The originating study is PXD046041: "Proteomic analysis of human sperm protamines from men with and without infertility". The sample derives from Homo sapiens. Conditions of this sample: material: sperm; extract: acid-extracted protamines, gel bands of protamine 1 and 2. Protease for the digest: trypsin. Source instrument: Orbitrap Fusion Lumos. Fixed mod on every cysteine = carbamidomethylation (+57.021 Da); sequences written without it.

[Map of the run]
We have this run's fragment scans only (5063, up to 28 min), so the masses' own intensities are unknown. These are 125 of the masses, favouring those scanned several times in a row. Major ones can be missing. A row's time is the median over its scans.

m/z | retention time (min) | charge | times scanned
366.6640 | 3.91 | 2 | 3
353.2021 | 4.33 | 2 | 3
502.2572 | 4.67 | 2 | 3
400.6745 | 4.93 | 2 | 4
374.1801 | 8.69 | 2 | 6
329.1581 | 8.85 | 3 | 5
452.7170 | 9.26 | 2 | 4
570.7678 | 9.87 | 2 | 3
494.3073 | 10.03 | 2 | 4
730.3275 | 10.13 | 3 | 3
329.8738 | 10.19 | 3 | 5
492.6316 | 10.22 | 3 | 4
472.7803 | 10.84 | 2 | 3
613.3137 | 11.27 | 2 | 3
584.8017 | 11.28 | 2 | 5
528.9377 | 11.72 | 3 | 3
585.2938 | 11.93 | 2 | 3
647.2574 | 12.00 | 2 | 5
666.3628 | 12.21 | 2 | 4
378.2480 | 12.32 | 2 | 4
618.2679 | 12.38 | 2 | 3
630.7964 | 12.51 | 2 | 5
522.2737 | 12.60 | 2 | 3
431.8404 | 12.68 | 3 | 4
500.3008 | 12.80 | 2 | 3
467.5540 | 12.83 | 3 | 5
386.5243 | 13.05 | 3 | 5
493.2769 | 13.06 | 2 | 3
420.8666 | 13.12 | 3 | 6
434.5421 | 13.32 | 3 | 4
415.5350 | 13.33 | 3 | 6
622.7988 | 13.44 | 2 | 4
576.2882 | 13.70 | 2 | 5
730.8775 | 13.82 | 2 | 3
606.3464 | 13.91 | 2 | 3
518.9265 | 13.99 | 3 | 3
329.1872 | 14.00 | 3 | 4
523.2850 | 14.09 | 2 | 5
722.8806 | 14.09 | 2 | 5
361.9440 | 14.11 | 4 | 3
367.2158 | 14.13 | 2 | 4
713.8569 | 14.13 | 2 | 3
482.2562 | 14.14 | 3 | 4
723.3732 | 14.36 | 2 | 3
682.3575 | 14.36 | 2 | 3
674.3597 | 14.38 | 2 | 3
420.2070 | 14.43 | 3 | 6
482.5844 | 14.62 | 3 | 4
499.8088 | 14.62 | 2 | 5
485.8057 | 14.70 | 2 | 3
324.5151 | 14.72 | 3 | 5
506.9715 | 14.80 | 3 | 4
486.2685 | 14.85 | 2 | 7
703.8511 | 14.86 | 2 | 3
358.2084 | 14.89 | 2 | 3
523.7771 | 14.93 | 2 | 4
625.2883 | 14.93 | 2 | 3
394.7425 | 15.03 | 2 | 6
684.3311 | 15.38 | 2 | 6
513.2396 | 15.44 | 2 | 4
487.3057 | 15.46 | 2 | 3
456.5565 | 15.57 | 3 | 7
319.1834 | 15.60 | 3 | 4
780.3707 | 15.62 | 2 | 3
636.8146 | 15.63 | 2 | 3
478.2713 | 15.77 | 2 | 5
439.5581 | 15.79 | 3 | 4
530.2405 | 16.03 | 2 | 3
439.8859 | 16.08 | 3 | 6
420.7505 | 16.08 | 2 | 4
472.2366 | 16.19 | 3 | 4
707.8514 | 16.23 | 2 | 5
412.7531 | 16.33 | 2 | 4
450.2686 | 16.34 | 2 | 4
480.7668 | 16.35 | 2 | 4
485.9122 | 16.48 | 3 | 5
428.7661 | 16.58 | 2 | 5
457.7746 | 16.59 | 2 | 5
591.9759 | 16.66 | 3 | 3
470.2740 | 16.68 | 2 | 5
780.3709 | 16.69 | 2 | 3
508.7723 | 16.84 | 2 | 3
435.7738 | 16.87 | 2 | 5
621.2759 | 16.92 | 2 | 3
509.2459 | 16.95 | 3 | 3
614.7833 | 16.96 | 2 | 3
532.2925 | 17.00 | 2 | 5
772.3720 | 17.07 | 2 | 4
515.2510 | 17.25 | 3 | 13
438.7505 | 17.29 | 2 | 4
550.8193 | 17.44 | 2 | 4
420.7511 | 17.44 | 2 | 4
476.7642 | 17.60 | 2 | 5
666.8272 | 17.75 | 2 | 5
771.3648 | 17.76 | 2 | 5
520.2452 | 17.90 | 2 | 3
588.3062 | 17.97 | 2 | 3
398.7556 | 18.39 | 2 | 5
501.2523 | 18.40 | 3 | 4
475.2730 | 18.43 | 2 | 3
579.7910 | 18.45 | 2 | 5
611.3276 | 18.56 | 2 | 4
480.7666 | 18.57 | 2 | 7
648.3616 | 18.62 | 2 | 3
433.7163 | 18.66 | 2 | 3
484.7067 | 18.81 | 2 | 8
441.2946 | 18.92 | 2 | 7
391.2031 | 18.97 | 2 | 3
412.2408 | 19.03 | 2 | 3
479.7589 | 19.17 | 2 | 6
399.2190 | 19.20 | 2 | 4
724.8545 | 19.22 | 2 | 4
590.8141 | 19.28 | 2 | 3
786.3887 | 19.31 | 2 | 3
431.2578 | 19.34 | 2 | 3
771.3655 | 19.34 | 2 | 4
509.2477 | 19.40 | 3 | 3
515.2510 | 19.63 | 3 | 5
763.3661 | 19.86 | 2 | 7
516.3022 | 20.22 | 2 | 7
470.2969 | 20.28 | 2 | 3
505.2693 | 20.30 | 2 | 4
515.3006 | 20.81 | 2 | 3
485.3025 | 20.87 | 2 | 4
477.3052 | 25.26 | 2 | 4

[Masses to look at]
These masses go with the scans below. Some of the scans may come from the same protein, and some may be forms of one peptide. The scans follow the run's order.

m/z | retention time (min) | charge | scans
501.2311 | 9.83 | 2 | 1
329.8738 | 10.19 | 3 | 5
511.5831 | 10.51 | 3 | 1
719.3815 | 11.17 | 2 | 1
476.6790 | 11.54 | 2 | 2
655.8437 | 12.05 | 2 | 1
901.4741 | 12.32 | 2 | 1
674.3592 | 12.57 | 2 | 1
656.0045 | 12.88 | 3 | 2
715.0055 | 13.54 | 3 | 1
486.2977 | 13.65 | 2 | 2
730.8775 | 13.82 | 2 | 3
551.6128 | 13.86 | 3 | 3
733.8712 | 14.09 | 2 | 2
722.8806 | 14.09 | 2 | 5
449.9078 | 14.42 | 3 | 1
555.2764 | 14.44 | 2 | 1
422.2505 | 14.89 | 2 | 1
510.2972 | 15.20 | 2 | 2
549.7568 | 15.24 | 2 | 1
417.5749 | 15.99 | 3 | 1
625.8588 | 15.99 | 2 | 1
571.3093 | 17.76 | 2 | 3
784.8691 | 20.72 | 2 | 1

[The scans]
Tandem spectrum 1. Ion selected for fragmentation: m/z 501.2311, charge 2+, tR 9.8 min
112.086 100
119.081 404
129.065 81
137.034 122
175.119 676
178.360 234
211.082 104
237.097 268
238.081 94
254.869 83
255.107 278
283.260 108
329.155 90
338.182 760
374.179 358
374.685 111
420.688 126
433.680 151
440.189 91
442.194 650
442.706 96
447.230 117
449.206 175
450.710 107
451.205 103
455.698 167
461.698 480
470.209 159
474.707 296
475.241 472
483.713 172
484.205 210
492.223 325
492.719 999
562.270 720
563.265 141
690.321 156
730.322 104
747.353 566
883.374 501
Candidate: TH[+15.9949]GQSHYR (moderate, 75%)
From: Protamine-2 (PRM2, P04554), if the peptide is right
Fragment matches: 112.086: R-NH3 immonium, 175.119: y1, 211.082: H[+15.9949]G internal, 237.097: b2-H2O, 255.107: b2, 338.182: y2, 374.179: y6++, 440.189: b4, 442.194: y7-NH3++, 450.710: y7++, 475.241: y3, 492.223: precursor-H2O++, 492.719: precursor-NH3++, 562.270: y4, 690.321: y5, 730.322: y6-NH3, 747.353: y6, 883.374: y7-NH3

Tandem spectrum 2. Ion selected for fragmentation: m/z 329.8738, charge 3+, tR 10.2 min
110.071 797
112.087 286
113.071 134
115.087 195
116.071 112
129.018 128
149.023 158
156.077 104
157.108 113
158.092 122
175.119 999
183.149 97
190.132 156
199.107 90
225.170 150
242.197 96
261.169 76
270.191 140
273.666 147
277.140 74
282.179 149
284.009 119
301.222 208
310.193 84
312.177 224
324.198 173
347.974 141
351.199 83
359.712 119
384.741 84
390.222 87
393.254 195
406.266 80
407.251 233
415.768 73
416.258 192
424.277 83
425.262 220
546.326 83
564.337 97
Candidate: RLHRIHR (very strong, 99%)
From: Protamine-2 (PRM2, P04554)
Fragment matches: 110.071: H immonium, 112.087: R-NH3 immonium, 157.108: y1-H2O, 158.092: y1-NH3, 175.119: y1, 242.197: a2, 270.191: b2, 273.666: b4-NH3++, 282.179: b4++, 312.177: y2, 324.198: precursor-NH3+++, 351.199: y5-NH3++, 359.712: y5++, 390.222: b3-NH3, 407.251: b3, 416.258: y6++, 425.262: y3, 546.326: b4-NH3, 564.337: y4-NH3

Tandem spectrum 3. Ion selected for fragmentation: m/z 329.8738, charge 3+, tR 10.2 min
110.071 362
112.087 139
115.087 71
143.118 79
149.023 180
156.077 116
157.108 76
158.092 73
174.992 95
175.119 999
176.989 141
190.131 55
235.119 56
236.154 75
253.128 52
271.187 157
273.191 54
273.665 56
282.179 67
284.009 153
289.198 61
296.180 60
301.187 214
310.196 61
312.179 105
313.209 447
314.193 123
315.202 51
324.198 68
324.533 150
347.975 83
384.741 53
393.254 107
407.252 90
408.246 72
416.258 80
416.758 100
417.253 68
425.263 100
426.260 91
The same precursor as scan 2 and at about the same time. Shared peaks include scan 2's b3, b4++, y1, y2, y3 and y6++.
Candidate: RLHRIHR (very strong, 98%)
From: Protamine-2 (PRM2, P04554)
Fragment matches: 110.071: H immonium, 112.087: R-NH3 immonium, 157.108: y1-H2O, 158.092: y1-NH3, 175.119: y1, 273.665: b4-NH3++, 282.179: b4++, 312.179: y2, 324.198: precursor-NH3+++, 407.252: b3, 416.258: y6++, 425.263: y3

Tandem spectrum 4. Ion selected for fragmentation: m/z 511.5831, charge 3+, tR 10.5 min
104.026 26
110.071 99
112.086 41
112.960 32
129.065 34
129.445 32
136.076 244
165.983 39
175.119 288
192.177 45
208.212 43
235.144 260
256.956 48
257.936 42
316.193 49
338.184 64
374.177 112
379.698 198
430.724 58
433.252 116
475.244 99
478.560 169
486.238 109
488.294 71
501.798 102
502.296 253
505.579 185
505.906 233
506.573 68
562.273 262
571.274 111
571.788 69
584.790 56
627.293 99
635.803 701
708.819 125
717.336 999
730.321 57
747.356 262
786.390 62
Candidate: VYERTHGQSHYR (very strong, 99%)
From: Protamine-2 (PRM2, P04554)
Fragment matches: 110.071: H immonium, 112.086: R-NH3 immonium, 136.076: Y immonium, 175.119: y1, 235.144: a2, 338.184: y2, 374.177: y6++, 475.244: y3, 478.560: y11+++, 486.238: b8++, 505.579: precursor-H2O+++, 505.906: precursor-NH3+++, 562.273: y4, 571.274: y9++, 627.293: y10-NH3++, 635.803: y10++, 708.819: y11-NH3++, 717.336: y11++, 730.321: y6-NH3, 747.356: y6, 786.390: b6

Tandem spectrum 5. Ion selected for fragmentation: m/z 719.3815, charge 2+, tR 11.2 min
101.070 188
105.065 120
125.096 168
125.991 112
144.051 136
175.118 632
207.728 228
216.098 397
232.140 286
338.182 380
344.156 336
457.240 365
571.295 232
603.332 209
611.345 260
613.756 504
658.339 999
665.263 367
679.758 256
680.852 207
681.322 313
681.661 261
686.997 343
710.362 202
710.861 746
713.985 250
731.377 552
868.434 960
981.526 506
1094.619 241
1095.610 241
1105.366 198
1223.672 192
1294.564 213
Candidate: SQQLLHNKQEGR (very strong, 99%)
From: Semenogelin-1 (SEMG1, P04279)
Fragment matches: 101.070: Q immonium, 175.118: y1, 216.098: b2, 232.140: y2, 344.156: b3, 457.240: b4, 710.861: precursor-NH3++, 731.377: y6, 868.434: y7, 981.526: y8

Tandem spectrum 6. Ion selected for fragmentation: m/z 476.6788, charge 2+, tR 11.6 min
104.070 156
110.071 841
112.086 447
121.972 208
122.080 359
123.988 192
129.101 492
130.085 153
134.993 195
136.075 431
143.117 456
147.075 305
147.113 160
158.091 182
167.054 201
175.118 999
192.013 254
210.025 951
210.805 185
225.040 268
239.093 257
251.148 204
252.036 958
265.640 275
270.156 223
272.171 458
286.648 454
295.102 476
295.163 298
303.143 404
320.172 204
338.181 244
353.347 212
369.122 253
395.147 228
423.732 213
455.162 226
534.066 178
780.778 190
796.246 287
Candidate: unassigned

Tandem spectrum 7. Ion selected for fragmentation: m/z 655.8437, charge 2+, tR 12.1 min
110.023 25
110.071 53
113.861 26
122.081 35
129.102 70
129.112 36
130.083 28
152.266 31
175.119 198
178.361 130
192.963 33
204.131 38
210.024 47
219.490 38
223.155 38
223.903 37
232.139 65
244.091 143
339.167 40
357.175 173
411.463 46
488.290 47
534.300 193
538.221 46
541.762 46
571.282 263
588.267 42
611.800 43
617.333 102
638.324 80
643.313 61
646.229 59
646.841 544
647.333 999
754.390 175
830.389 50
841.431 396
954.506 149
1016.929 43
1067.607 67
Candidate: QDLLSHEQKGR (very strong, 99%)
From: Semenogelin-1 (SEMG1, P04279) (or a close relative)
Fragment matches: 110.071: H immonium, 129.112: R immonium, 175.119: y1, 232.139: y2, 244.091: b2, 339.167: b3-H2O, 357.175: b3, 488.290: y4, 534.300: y9++, 617.333: y5, 646.841: precursor-H2O++, 647.333: precursor-NH3++, 754.390: y6, 841.431: y7, 954.506: y8

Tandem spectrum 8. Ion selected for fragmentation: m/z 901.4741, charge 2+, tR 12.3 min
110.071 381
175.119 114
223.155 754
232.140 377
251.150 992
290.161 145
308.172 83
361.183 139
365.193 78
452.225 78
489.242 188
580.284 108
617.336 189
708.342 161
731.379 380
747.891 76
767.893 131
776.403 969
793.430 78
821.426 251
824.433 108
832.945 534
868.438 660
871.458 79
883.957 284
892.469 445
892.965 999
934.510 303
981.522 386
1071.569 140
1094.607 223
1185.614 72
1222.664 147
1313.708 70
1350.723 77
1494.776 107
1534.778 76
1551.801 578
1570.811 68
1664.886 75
Against scan 5, the neutral mass is about 364.19 Da heavier. Recurring here: scan 5's y1, y2, y6, y7 and y8. Moved by the same mass: scan 5's b2 to 580.284 (b6 here), b3 to 708.342 (b7 here), b4 to 821.426 (b8 here).
Candidate: HLGGSQQLLHNKQEGR (very strong, 99%)
From: Semenogelin-1 (SEMG1, P04279)
Fragment matches: 110.071: H immonium, 175.119: y1, 223.155: a2, 232.140: y2, 251.150: b2, 290.161: b3-H2O, 308.172: b3, 361.183: y3, 365.193: b4, 452.225: b5, 489.242: y4, 580.284: b6, 617.336: y5, 708.342: b7, 731.379: y6, 747.891: y13++, 767.893: y14-NH3++, 776.403: y14++, 793.430: a8, 821.426: b8, 824.433: y15-NH3++, 832.945: y15++, 868.438: y7, 892.469: precursor-H2O++, 892.965: precursor-NH3++, 934.510: b9, 981.522: y8, 1071.569: b10, 1094.607: y9, 1185.614: b11, 1222.664: y10, 1313.708: b12, 1350.723: y11, 1494.776: y13, 1534.778: y14-NH3, 1551.801: y14, 1570.811: b14, 1664.886: y15

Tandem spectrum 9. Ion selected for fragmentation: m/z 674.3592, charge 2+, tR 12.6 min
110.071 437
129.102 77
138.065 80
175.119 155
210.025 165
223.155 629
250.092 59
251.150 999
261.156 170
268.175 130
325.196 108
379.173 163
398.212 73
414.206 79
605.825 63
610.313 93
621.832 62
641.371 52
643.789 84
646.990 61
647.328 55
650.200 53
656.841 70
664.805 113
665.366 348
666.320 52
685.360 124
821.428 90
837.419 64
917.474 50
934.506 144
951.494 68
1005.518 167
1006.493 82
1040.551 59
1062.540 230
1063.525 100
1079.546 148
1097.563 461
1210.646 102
Relative to scan 8, this peptide measures about 454.23 Da lighter. Shared peaks include scan 8's b2, b8 and b9. Moved by the same mass, divided by the ion's charge: that scan's y7 to 414.206 (y3 here), y13 to 1040.551 (y9 here), y14 to 1097.563 (y10 here), y15 to 1210.646 (y11 here), y15++ to 605.825 (y11++ here).
Candidate: HLGGSQQLLH[+15.9949]NK (strong, 90%)
From: Semenogelin-1 (SEMG1, P04279)
Fragment matches: 110.071: H immonium, 129.102: y1-H2O, 223.155: a2, 251.150: b2, 261.156: y2, 414.206: y3, 605.825: y11++, 665.366: precursor-H2O++, 821.428: b8, 917.474: b9-NH3, 934.506: b9, 1040.551: y9, 1079.546: y10-H2O, 1097.563: y10, 1210.646: y11

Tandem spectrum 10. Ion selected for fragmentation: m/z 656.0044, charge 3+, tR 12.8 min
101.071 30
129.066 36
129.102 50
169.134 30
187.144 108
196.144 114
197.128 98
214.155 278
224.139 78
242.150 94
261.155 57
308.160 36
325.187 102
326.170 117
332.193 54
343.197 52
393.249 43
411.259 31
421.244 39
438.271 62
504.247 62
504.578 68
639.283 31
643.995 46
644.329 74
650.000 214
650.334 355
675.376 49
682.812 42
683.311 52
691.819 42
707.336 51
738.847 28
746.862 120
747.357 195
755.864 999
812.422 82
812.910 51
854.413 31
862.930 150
Candidate: QITIPSQEQEHSQKANK (very strong, 99%)
From: Semenogelin-1 (SEMG1, P04279)
Fragment matches: 101.071: a1, 129.102: y1-H2O, 214.155: a2, 224.139: b2-H2O, 242.150: b2, 261.155: y2, 325.187: b3-H2O, 326.170: b3-NH3, 332.193: y3, 343.197: b3, 438.271: b4-H2O, 650.000: precursor-H2O+++, 650.334: precursor-H2O+++ M+1, 675.376: y6, 707.336: y12++, 746.862: y13-H2O++, 747.357: y13-NH3++, 755.864: y13++, 854.413: y15-NH3++, 862.930: y15++

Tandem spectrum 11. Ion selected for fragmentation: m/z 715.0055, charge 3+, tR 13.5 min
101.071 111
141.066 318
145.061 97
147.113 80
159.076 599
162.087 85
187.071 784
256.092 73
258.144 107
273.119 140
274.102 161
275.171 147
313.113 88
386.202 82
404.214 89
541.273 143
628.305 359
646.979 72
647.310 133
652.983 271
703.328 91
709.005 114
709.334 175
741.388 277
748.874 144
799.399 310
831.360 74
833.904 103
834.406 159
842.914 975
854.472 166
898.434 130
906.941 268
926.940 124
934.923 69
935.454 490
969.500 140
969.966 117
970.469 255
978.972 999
Candidate: GESGQSTNREQDLLSHEQK (very strong, 99%)
From: Semenogelin-1 (SEMG1, P04279)
Fragment matches: 101.071: Q immonium, 145.061: SG internal, 147.113: y1, 159.076: a2, 187.071: b2, 256.092: b3-H2O, 258.144: y2-NH3, 273.119: SGQ internal, 274.102: b3, 275.171: y2, 313.113: b4-H2O, 386.202: y3-H2O, 404.214: y3, 541.273: y4, 628.305: y5, 652.983: y17+++, 709.005: precursor-H2O+++, 709.334: precursor-NH3+++, 741.388: y6, 748.874: y12++, 799.399: y13++, 833.904: y14-H2O++, 834.406: y14-NH3++, 842.914: y14++, 854.472: y7, 898.434: y15-NH3++, 906.941: y15++, 926.940: y16-NH3++, 934.923: b17++, 935.454: y16++, 969.500: y8, 969.966: y17-H2O++, 970.469: y17-H2O++ M+1, 978.972: y17++

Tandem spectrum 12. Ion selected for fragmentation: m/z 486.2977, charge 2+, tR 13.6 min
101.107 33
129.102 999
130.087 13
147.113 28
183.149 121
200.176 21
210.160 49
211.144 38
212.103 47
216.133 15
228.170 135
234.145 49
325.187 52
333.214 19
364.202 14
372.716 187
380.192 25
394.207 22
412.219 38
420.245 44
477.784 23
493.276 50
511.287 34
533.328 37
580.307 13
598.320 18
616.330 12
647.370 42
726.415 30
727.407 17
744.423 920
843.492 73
Candidate: KVPNLSVSK (very strong, 99%)
From: Histone H1t (H1-6, P22492)
Fragment matches: 101.107: a1, 129.102: y1-H2O, 130.087: y1-NH3, 147.113: y1, 200.176: a2, 210.160: b2-H2O, 211.144: b2-NH3, 212.103: PN internal, 216.133: y2-H2O, 228.170: b2, 234.145: y2, 325.187: PNL internal, 333.214: y3, 364.202: y7-NH3++, 372.716: y7++, 412.219: PNLS internal, 420.245: y4, 477.784: precursor-NH3++, 511.287: PNLSV internal, 533.328: y5, 598.320: PNLSVS internal, 647.370: y6, 726.415: y7-H2O, 744.423: y7, 843.492: y8

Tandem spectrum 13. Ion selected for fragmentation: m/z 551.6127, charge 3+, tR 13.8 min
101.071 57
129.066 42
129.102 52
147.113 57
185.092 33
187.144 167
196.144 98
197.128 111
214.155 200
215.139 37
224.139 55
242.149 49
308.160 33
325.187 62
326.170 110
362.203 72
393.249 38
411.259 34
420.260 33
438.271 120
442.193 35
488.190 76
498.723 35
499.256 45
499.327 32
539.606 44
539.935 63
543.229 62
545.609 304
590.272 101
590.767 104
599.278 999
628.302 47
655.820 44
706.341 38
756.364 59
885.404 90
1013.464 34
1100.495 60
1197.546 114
Relative to scan 10, the neutral mass is about 313.18 Da lighter. Recurring here: that scan's b2. Moved by the same mass, divided by the ion's charge: that scan's y6 to 362.203 (y3 here), y13++ to 599.278 (y10++ here), y15++ to 706.341 (y12++ here).
Candidate: QITIPSQEQEHSQK (very strong, 99%)
From: Semenogelin-1 (SEMG1, P04279)
Fragment matches: 101.071: a1, 129.102: y1-H2O, 147.113: y1, 185.092: PS internal, 187.144: IT-CO internal, 197.128: IT-H2O internal, 214.155: a2, 215.139: IT internal, 224.139: b2-H2O, 242.149: b2, 325.187: b3-H2O, 326.170: b3-NH3, 362.203: y3, 438.271: b4-H2O, 442.193: PSQE internal, 498.723: y8-NH3++, 545.609: precursor-H2O+++, 590.272: y10-H2O++, 590.767: y10-NH3++, 599.278: y10++, 628.302: y5, 655.820: y11++, 706.341: y12++, 756.364: y6, 885.404: y7, 1013.464: y8, 1100.495: y9, 1197.546: y10

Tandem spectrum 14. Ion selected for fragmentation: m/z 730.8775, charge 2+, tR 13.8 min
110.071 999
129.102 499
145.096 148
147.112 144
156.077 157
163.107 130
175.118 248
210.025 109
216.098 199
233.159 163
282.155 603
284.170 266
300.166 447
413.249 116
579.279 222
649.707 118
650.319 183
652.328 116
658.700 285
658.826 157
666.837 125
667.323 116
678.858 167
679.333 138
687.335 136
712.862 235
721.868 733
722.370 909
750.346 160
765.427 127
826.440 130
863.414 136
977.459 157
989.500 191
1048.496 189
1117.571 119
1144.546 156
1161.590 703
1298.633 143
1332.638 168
Candidate: KSQQYDLNALH[+15.9949]K (moderate, 75%)
From: Semenogelin-1 (SEMG1, P04279) (or a close relative), if the peptide is right
Fragment matches: 110.071: H immonium, 129.102: y1-H2O, 147.112: y1, 216.098: SQ internal, 282.155: y2-H2O, 300.166: y2, 413.249: y3, 666.837: y11++, 721.868: precursor-H2O++, 722.370: precursor-NH3++, 750.346: b6, 826.440: y7, 863.414: b7, 977.459: b8, 989.500: y8, 1048.496: b9, 1117.571: y9, 1144.546: b10-NH3, 1161.590: b10, 1332.638: y11

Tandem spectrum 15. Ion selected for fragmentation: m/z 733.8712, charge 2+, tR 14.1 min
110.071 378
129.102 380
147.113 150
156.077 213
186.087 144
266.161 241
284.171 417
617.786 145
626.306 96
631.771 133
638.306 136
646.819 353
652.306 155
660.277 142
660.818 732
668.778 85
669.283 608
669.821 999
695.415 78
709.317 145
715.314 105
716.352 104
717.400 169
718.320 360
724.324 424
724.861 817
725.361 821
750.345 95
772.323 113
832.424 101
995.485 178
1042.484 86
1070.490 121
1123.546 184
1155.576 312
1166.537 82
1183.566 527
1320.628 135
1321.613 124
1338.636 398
Candidate: KSQQYDLNALHK, carrying a sodium ion in place of a proton (+21.982 Da) at an undetermined site (strong, 90%)
From: Semenogelin-1 (SEMG1, P04279) (or a close relative)
Fragment matches: 110.071: H immonium, 129.102: y1-H2O, 147.113: y1, 186.087: NA internal, 266.161: y2-H2O, 284.171: y2, 617.786: y10-NH3++, 626.306: y10++, 652.306: b11-NH3++, 660.818: b11++, 669.821: y11++, 695.415: y6, 724.861: precursor-H2O++, 725.361: precursor-NH3++, 772.323: b6, 832.424: y7, 995.485: y8, 1042.484: a9, 1070.490: b9, 1123.546: y9, 1155.576: a10, 1166.537: b10-NH3, 1183.566: b10, 1320.628: b11, 1321.613: y11-NH3, 1338.636: y11

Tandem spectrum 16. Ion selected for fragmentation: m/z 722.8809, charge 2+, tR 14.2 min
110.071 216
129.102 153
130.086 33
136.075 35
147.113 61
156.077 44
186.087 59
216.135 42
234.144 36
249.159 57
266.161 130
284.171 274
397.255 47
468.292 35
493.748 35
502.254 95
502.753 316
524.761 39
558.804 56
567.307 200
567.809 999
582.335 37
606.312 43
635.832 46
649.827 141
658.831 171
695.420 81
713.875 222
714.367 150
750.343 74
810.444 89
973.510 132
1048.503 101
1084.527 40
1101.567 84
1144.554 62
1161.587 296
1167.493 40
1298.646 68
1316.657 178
Relative to scan 15, this peptide measures about 21.98 Da lighter. The peaks in common include scan 15's y1, y2 and y6. Shifted by that mass, divided by the ion's charge: scan 15's b6 to 750.343, b9 to 1048.503, b10 to 1161.587, b11 to 1298.646, b11++ to 649.827.
Candidate: KSQQYDLNALHK (very strong, 99%)
From: Semenogelin-1 (SEMG1, P04279) (or a close relative)
Fragment matches: 110.071: H immonium, 129.102: y1-H2O, 130.086: y1-NH3, 136.075: Y immonium, 147.113: y1, 186.087: NA internal, 216.135: b2, 266.161: y2-H2O, 284.171: y2, 397.255: y3, 468.292: y4, 524.761: b9++, 582.335: y5, 606.312: y10-H2O++, 649.827: b11++, 658.831: y11++, 695.420: y6, 713.875: precursor-H2O++, 714.367: precursor-NH3++, 750.343: b6, 810.444: y7, 973.510: y8, 1048.503: b9, 1101.567: y9, 1144.554: b10-NH3, 1161.587: b10, 1298.646: b11, 1316.657: y11

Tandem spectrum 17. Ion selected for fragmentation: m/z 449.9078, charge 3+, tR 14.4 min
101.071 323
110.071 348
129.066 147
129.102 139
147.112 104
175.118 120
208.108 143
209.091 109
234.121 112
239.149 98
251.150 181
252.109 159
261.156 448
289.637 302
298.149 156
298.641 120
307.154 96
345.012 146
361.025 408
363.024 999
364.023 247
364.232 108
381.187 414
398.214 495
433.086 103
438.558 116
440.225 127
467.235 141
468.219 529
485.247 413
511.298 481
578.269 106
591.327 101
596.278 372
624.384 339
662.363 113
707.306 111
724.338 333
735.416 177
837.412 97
Candidate: no reliable match

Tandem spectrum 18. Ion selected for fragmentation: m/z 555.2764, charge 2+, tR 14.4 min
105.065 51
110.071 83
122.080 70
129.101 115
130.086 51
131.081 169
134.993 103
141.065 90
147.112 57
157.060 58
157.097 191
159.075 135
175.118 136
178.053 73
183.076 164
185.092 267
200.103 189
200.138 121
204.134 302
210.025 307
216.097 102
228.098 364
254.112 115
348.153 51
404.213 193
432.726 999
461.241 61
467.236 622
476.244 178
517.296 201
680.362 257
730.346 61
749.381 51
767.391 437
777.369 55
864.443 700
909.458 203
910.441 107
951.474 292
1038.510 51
Candidate: ASSPSYLAEGK (very strong, 99%)
From: IQ domain-containing protein N (IQCN, Q9H0B3)
Fragment matches: 129.101: y1-H2O, 130.086: y1-NH3, 131.081: a2, 141.065: b2-H2O, 147.112: y1, 157.097: SP-CO internal, 159.075: b2, 185.092: SP internal, 204.134: y2, 228.098: b3-H2O, 348.153: PSY internal, 404.213: y4, 432.726: y8++, 461.241: PSYL internal, 467.236: y9-H2O++, 476.244: y9++, 517.296: y5, 680.362: y6, 749.381: y7-H2O, 767.391: y7, 777.369: b8, 864.443: y8, 951.474: y9, 1038.510: y10

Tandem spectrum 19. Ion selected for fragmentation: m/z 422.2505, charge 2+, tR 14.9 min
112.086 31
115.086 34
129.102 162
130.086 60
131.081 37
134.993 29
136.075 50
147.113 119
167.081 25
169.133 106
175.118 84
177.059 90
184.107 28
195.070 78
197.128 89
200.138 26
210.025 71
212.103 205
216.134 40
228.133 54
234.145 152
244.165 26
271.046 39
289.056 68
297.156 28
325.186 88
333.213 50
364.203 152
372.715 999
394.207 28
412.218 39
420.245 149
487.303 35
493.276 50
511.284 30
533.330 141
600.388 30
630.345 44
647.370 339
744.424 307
Relative to scan 12, this peptide measures about 128.09 Da lighter. Shared peaks include scan 12's y1, y2, y3, y4, y5, y6, y7 and y7++.
Candidate: VPNLSVSK (very strong, 99%)
From: Histone H1t (H1-6, P22492)
Fragment matches: 129.102: y1-H2O, 130.086: y1-NH3, 147.113: y1, 169.133: a2, 184.107: PN-CO internal, 197.128: b2, 200.138: NL-CO internal, 212.103: PN internal, 216.134: y2-H2O, 228.133: NL internal, 234.145: y2, 325.186: PNL internal, 333.213: y3, 364.203: y7-NH3++, 372.715: y7++, 412.218: PNLS internal, 420.245: y4, 493.276: b5-H2O, 511.284: b5, 533.330: y5, 630.345: y6-NH3, 647.370: y6, 744.424: y7

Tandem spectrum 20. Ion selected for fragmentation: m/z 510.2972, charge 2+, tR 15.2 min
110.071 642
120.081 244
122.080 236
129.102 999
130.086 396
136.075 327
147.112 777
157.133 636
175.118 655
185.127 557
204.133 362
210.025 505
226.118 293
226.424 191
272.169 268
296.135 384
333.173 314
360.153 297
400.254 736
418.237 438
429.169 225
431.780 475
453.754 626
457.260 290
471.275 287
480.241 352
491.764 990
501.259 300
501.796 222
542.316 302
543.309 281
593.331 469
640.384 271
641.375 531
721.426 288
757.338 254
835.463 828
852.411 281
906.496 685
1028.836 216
Candidate: IANKLFGEK (very strong, 99%)
From: Serpin B3 (SERPINB3, P29508) (or a close relative)
Fragment matches: 120.081: F immonium, 129.102: y1-H2O, 130.086: y1-NH3, 147.112: y1, 157.133: a2, 185.127: b2, 333.173: y3, 418.237: y7++, 453.754: y8++, 480.241: y4, 593.331: y5, 721.426: y6, 835.463: y7, 906.496: y8

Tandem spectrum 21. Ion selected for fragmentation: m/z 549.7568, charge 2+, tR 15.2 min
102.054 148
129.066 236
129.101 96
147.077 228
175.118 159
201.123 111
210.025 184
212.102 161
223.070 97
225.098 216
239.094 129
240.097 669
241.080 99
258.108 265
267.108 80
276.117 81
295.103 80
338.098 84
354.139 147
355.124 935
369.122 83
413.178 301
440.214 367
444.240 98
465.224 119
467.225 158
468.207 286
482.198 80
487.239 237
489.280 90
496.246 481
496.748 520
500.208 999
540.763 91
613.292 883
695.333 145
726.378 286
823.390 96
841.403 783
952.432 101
Candidate: EQDLLSHEQ (very strong, 99%)
From: Semenogelin-1 (SEMG1, P04279)
Fragment matches: 102.054: a1, 129.066: y1-H2O, 147.077: y1, 201.123: LS internal, 225.098: SH internal, 240.097: b2-H2O, 241.080: b2-NH3, 258.108: b2, 267.108: HE internal, 276.117: y2, 354.139: SHE internal, 355.124: b3-H2O, 413.178: y3, 467.225: LSHE internal, 468.207: b4-H2O, 482.198: y4-H2O, 500.208: y4, 613.292: y5, 726.378: y6, 823.390: b7, 841.403: y7, 952.432: b8

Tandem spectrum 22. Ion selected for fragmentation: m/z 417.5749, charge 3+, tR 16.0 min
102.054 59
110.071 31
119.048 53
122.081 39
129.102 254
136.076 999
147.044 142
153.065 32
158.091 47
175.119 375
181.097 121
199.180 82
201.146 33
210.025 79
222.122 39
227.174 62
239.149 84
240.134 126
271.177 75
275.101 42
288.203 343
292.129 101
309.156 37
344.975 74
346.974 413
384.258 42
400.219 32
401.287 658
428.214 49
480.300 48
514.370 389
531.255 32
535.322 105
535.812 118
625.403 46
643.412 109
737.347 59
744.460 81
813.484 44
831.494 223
Candidate: YQKSTELLIR (very strong, 99%)
From: Histone H3.1 (H3C1, P68431) (or a close relative)
Fragment matches: 102.054: E immonium, 136.076: Y immonium, 158.091: y1-NH3, 175.119: y1, 199.180: LL-CO internal, 201.146: y3++, 227.174: LL internal, 271.177: y2-NH3, 275.101: b2-NH3, 288.203: y2, 292.129: b2, 384.258: y3-NH3, 401.287: y3, 480.300: y8++, 514.370: y4, 535.322: y9-H2O++, 535.812: y9-NH3++, 625.403: y5-H2O, 643.412: y5, 737.347: b6, 744.460: y6, 813.484: y7-H2O, 831.494: y7

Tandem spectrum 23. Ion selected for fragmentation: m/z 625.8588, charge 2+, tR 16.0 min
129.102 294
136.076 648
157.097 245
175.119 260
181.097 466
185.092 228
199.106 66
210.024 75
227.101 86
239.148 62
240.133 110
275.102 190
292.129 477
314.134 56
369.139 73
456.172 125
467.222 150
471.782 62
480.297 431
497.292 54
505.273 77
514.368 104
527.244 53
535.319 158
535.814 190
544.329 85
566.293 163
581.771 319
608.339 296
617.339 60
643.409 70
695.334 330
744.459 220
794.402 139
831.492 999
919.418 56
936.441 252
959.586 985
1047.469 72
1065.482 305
Same neutral mass as scan 22, in a different charge state and at about the same time. The peaks in common include scan 22's b2, y1, y4, y5, y6, y7 and y8++.
Candidate: YQKSTELLIR (very strong, 99%)
From: Histone H3.1 (H3C1, P68431) (or a close relative)
Fragment matches: 136.076: Y immonium, 175.119: y1, 275.102: b2-NH3, 292.129: b2, 471.782: y8-NH3++, 480.297: y8++, 514.368: y4, 535.319: y9-H2O++, 535.814: y9-NH3++, 544.329: y9++, 617.339: precursor-NH3++, 643.409: y5, 744.459: y6, 831.492: y7, 959.586: y8

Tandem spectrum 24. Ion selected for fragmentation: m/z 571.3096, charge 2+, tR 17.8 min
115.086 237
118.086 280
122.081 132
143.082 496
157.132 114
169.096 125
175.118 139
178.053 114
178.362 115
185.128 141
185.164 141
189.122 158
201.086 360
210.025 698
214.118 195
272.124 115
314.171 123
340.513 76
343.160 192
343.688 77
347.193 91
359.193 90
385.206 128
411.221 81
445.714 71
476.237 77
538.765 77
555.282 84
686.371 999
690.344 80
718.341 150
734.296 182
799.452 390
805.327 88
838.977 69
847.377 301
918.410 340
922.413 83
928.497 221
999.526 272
Candidate: AAAELPLEAEK (very strong, 99%)
From: IQ domain-containing protein N (IQCN, Q9H0B3)
Fragment matches: 115.086: a2, 143.082: b2, 201.086: AE internal, 214.118: b3, 272.124: AAE internal, 314.171: AEL internal, 343.160: b4, 343.688: y6++, 347.193: y3, 385.206: AAEL internal, 411.221: AELP internal, 476.237: y4, 686.371: y6, 799.452: y7, 928.497: y8, 999.526: y9

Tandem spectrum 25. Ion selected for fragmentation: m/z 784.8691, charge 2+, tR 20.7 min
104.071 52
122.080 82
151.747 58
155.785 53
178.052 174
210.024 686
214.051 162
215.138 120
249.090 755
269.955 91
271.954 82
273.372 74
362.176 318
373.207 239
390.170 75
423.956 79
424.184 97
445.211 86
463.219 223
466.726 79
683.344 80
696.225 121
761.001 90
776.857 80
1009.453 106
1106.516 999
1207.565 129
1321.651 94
Candidate: TM[+15.9949]LTPGPGDYFPEK (strong, 90%)
From: Ciliary microtubule associated protein 1A (CIMAP1A, Q96PU9)
Fragment matches: 215.138: LT internal, 249.090: b2, 362.176: b3, 373.207: y3, 424.184: PGPGD internal, 445.211: b4-H2O, 463.219: b4, 683.344: y5, 1009.453: y9, 1106.516: y10, 1207.565: y11

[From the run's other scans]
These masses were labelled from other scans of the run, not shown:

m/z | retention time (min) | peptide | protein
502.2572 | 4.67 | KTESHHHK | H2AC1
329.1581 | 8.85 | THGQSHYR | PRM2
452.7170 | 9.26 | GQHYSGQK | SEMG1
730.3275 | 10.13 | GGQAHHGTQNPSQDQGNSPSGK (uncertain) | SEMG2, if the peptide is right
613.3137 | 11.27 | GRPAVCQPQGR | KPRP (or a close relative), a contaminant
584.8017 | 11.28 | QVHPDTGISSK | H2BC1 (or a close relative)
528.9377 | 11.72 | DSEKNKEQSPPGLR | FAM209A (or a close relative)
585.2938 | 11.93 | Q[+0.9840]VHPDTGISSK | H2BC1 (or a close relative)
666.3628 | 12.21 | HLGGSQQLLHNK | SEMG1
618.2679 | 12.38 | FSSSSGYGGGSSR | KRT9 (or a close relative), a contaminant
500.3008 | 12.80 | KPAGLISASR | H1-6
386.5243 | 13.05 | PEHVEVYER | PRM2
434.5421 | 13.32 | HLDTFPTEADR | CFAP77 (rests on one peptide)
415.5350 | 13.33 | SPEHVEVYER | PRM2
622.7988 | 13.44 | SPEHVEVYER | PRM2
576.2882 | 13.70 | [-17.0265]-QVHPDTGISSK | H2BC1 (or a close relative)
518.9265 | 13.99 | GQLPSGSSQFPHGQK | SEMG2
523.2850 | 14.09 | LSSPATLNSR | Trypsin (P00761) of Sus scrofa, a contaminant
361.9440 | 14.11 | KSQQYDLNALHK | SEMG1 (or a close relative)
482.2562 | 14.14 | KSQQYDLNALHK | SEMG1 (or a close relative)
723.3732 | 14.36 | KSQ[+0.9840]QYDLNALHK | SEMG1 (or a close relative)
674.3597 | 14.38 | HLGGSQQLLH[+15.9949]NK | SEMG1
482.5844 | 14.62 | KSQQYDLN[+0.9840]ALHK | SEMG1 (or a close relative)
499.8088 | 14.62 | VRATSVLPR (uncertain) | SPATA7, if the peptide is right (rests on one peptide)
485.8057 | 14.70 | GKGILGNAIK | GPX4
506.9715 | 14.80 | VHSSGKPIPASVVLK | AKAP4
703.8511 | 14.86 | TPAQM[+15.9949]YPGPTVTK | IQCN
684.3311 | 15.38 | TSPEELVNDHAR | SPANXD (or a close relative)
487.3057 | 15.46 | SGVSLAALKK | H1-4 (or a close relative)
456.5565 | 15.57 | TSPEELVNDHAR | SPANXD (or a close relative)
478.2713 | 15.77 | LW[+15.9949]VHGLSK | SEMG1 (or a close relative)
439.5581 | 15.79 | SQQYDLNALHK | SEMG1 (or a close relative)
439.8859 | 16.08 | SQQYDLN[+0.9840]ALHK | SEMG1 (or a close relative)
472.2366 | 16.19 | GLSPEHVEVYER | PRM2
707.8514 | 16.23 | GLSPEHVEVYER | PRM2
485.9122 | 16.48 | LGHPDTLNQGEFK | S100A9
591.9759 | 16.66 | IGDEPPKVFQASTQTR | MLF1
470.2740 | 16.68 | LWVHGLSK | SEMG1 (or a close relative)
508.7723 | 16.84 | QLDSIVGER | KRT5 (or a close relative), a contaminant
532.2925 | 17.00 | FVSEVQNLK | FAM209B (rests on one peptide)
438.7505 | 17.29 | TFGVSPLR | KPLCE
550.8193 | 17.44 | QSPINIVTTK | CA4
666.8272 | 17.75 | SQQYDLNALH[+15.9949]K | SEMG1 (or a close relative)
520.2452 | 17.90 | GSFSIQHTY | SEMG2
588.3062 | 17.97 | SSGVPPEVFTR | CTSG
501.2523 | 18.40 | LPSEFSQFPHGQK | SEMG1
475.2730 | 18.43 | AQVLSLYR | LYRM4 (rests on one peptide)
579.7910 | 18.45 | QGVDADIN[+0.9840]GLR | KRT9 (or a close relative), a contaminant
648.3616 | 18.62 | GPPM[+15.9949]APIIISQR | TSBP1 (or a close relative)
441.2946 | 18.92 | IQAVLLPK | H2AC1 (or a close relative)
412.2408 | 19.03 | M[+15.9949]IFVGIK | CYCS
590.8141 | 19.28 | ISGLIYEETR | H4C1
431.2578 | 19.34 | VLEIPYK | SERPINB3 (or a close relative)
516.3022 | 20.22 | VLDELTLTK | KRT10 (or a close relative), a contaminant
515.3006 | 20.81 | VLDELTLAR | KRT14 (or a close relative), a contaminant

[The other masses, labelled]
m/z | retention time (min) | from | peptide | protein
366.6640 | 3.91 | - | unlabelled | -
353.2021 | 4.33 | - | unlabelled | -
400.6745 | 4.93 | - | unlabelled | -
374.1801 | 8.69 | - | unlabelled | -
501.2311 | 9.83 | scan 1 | TH[+15.9949]GQSHYR (uncertain) | PRM2, if the peptide is right
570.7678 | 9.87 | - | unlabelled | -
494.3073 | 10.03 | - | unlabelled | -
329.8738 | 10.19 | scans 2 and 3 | RLHRIHR | PRM2
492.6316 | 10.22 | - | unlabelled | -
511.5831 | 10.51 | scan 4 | VYERTHGQSHYR | PRM2
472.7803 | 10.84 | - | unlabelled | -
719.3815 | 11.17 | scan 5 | SQQLLHNKQEGR | SEMG1
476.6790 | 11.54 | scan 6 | unlabelled | -
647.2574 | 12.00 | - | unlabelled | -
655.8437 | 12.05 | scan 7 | QDLLSHEQKGR | SEMG1 (or a close relative)
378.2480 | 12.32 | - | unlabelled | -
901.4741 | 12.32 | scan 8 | HLGGSQQLLHNKQEGR | SEMG1
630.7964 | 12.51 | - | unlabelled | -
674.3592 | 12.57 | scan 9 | HLGGSQQLLH[+15.9949]NK | SEMG1
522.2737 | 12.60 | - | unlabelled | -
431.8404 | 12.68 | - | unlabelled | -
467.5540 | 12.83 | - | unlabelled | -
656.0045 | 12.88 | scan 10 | QITIPSQEQEHSQKANK | SEMG1
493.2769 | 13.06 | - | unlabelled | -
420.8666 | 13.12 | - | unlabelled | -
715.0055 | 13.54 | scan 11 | GESGQSTNREQDLLSHEQK | SEMG1
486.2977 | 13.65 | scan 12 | KVPNLSVSK | H1-6
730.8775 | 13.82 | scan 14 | KSQQYDLNALH[+15.9949]K (uncertain) | SEMG1 (or a close relative), if the peptide is right
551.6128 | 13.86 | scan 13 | QITIPSQEQEHSQK | SEMG1
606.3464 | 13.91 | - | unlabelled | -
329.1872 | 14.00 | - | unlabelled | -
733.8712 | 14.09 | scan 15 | KSQQYDLNALHK, carrying a sodium ion in place of a proton (+21.982 Da) at an undetermined site | SEMG1 (or a close relative)
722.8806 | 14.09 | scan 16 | KSQQYDLNALHK | SEMG1 (or a close relative)
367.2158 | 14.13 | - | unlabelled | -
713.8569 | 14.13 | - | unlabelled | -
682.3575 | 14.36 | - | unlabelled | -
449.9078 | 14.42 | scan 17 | unlabelled | -
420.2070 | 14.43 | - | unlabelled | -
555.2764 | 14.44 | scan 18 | ASSPSYLAEGK | IQCN
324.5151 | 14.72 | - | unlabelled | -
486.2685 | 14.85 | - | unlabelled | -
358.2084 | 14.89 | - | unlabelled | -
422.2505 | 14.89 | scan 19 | VPNLSVSK | H1-6
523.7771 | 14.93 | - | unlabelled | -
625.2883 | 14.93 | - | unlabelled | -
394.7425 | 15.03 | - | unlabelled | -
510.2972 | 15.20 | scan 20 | IANKLFGEK | SERPINB3 (or a close relative)
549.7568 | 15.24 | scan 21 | EQDLLSHEQ | SEMG1
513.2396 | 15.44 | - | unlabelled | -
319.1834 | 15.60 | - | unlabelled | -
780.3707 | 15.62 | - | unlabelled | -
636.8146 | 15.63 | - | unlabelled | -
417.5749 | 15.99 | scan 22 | YQKSTELLIR | H3C1 (or a close relative)
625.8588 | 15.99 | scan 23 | YQKSTELLIR | H3C1 (or a close relative)
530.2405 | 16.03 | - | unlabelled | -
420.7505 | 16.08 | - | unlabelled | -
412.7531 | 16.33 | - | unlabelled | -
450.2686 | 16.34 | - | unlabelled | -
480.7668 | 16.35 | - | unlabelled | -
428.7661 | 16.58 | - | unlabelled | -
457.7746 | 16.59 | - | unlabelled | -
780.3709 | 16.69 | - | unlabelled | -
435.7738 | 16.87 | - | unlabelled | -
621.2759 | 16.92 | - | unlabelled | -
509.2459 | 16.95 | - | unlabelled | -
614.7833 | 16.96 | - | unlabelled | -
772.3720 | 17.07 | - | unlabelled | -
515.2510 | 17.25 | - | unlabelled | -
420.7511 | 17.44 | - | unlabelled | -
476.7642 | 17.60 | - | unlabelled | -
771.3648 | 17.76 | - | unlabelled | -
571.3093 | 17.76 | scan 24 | AAAELPLEAEK | IQCN
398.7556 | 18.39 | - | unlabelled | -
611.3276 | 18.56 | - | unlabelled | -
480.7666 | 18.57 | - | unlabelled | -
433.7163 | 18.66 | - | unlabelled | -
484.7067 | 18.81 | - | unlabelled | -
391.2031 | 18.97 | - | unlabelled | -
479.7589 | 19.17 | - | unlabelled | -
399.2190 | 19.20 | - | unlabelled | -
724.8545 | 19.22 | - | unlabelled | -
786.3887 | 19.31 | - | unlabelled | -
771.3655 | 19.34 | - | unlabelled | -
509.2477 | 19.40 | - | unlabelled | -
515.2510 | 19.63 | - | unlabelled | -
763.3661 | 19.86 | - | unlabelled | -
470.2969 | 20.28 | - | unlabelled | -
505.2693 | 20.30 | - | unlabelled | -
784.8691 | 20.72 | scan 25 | TM[+15.9949]LTPGPGDYFPEK | CIMAP1A
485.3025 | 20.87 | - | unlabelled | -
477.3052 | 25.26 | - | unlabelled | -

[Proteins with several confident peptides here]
- Scans 2, 3 and 4: 2 peptides of Protamine-2 (PRM2, P04554). These scans cover residues 43-54 and 62-68 of its 102 residues. Scan 1 may belong here too.
- Scans 5, 7, 8, 9, 10, 11, 13, 15, 16 and 21: 9 peptides of Semenogelin-1 (SEMG1, P04279). These scans cover residues 81-92, 99-114, 329-345 and 405-425 of its 462 residues. 2 of the peptides could also come from a close relative. Scan 14 may belong here too.
- Scans 12 and 19: 2 peptides of Histone H1t (H1-6, P22492). These scans cover residues 38-46 of its 207 residues.
- Scans 18 and 24: 2 peptides of IQ domain-containing protein N (IQCN, Q9H0B3). These scans cover residues 569-579 and 595-605 of its 1180 residues.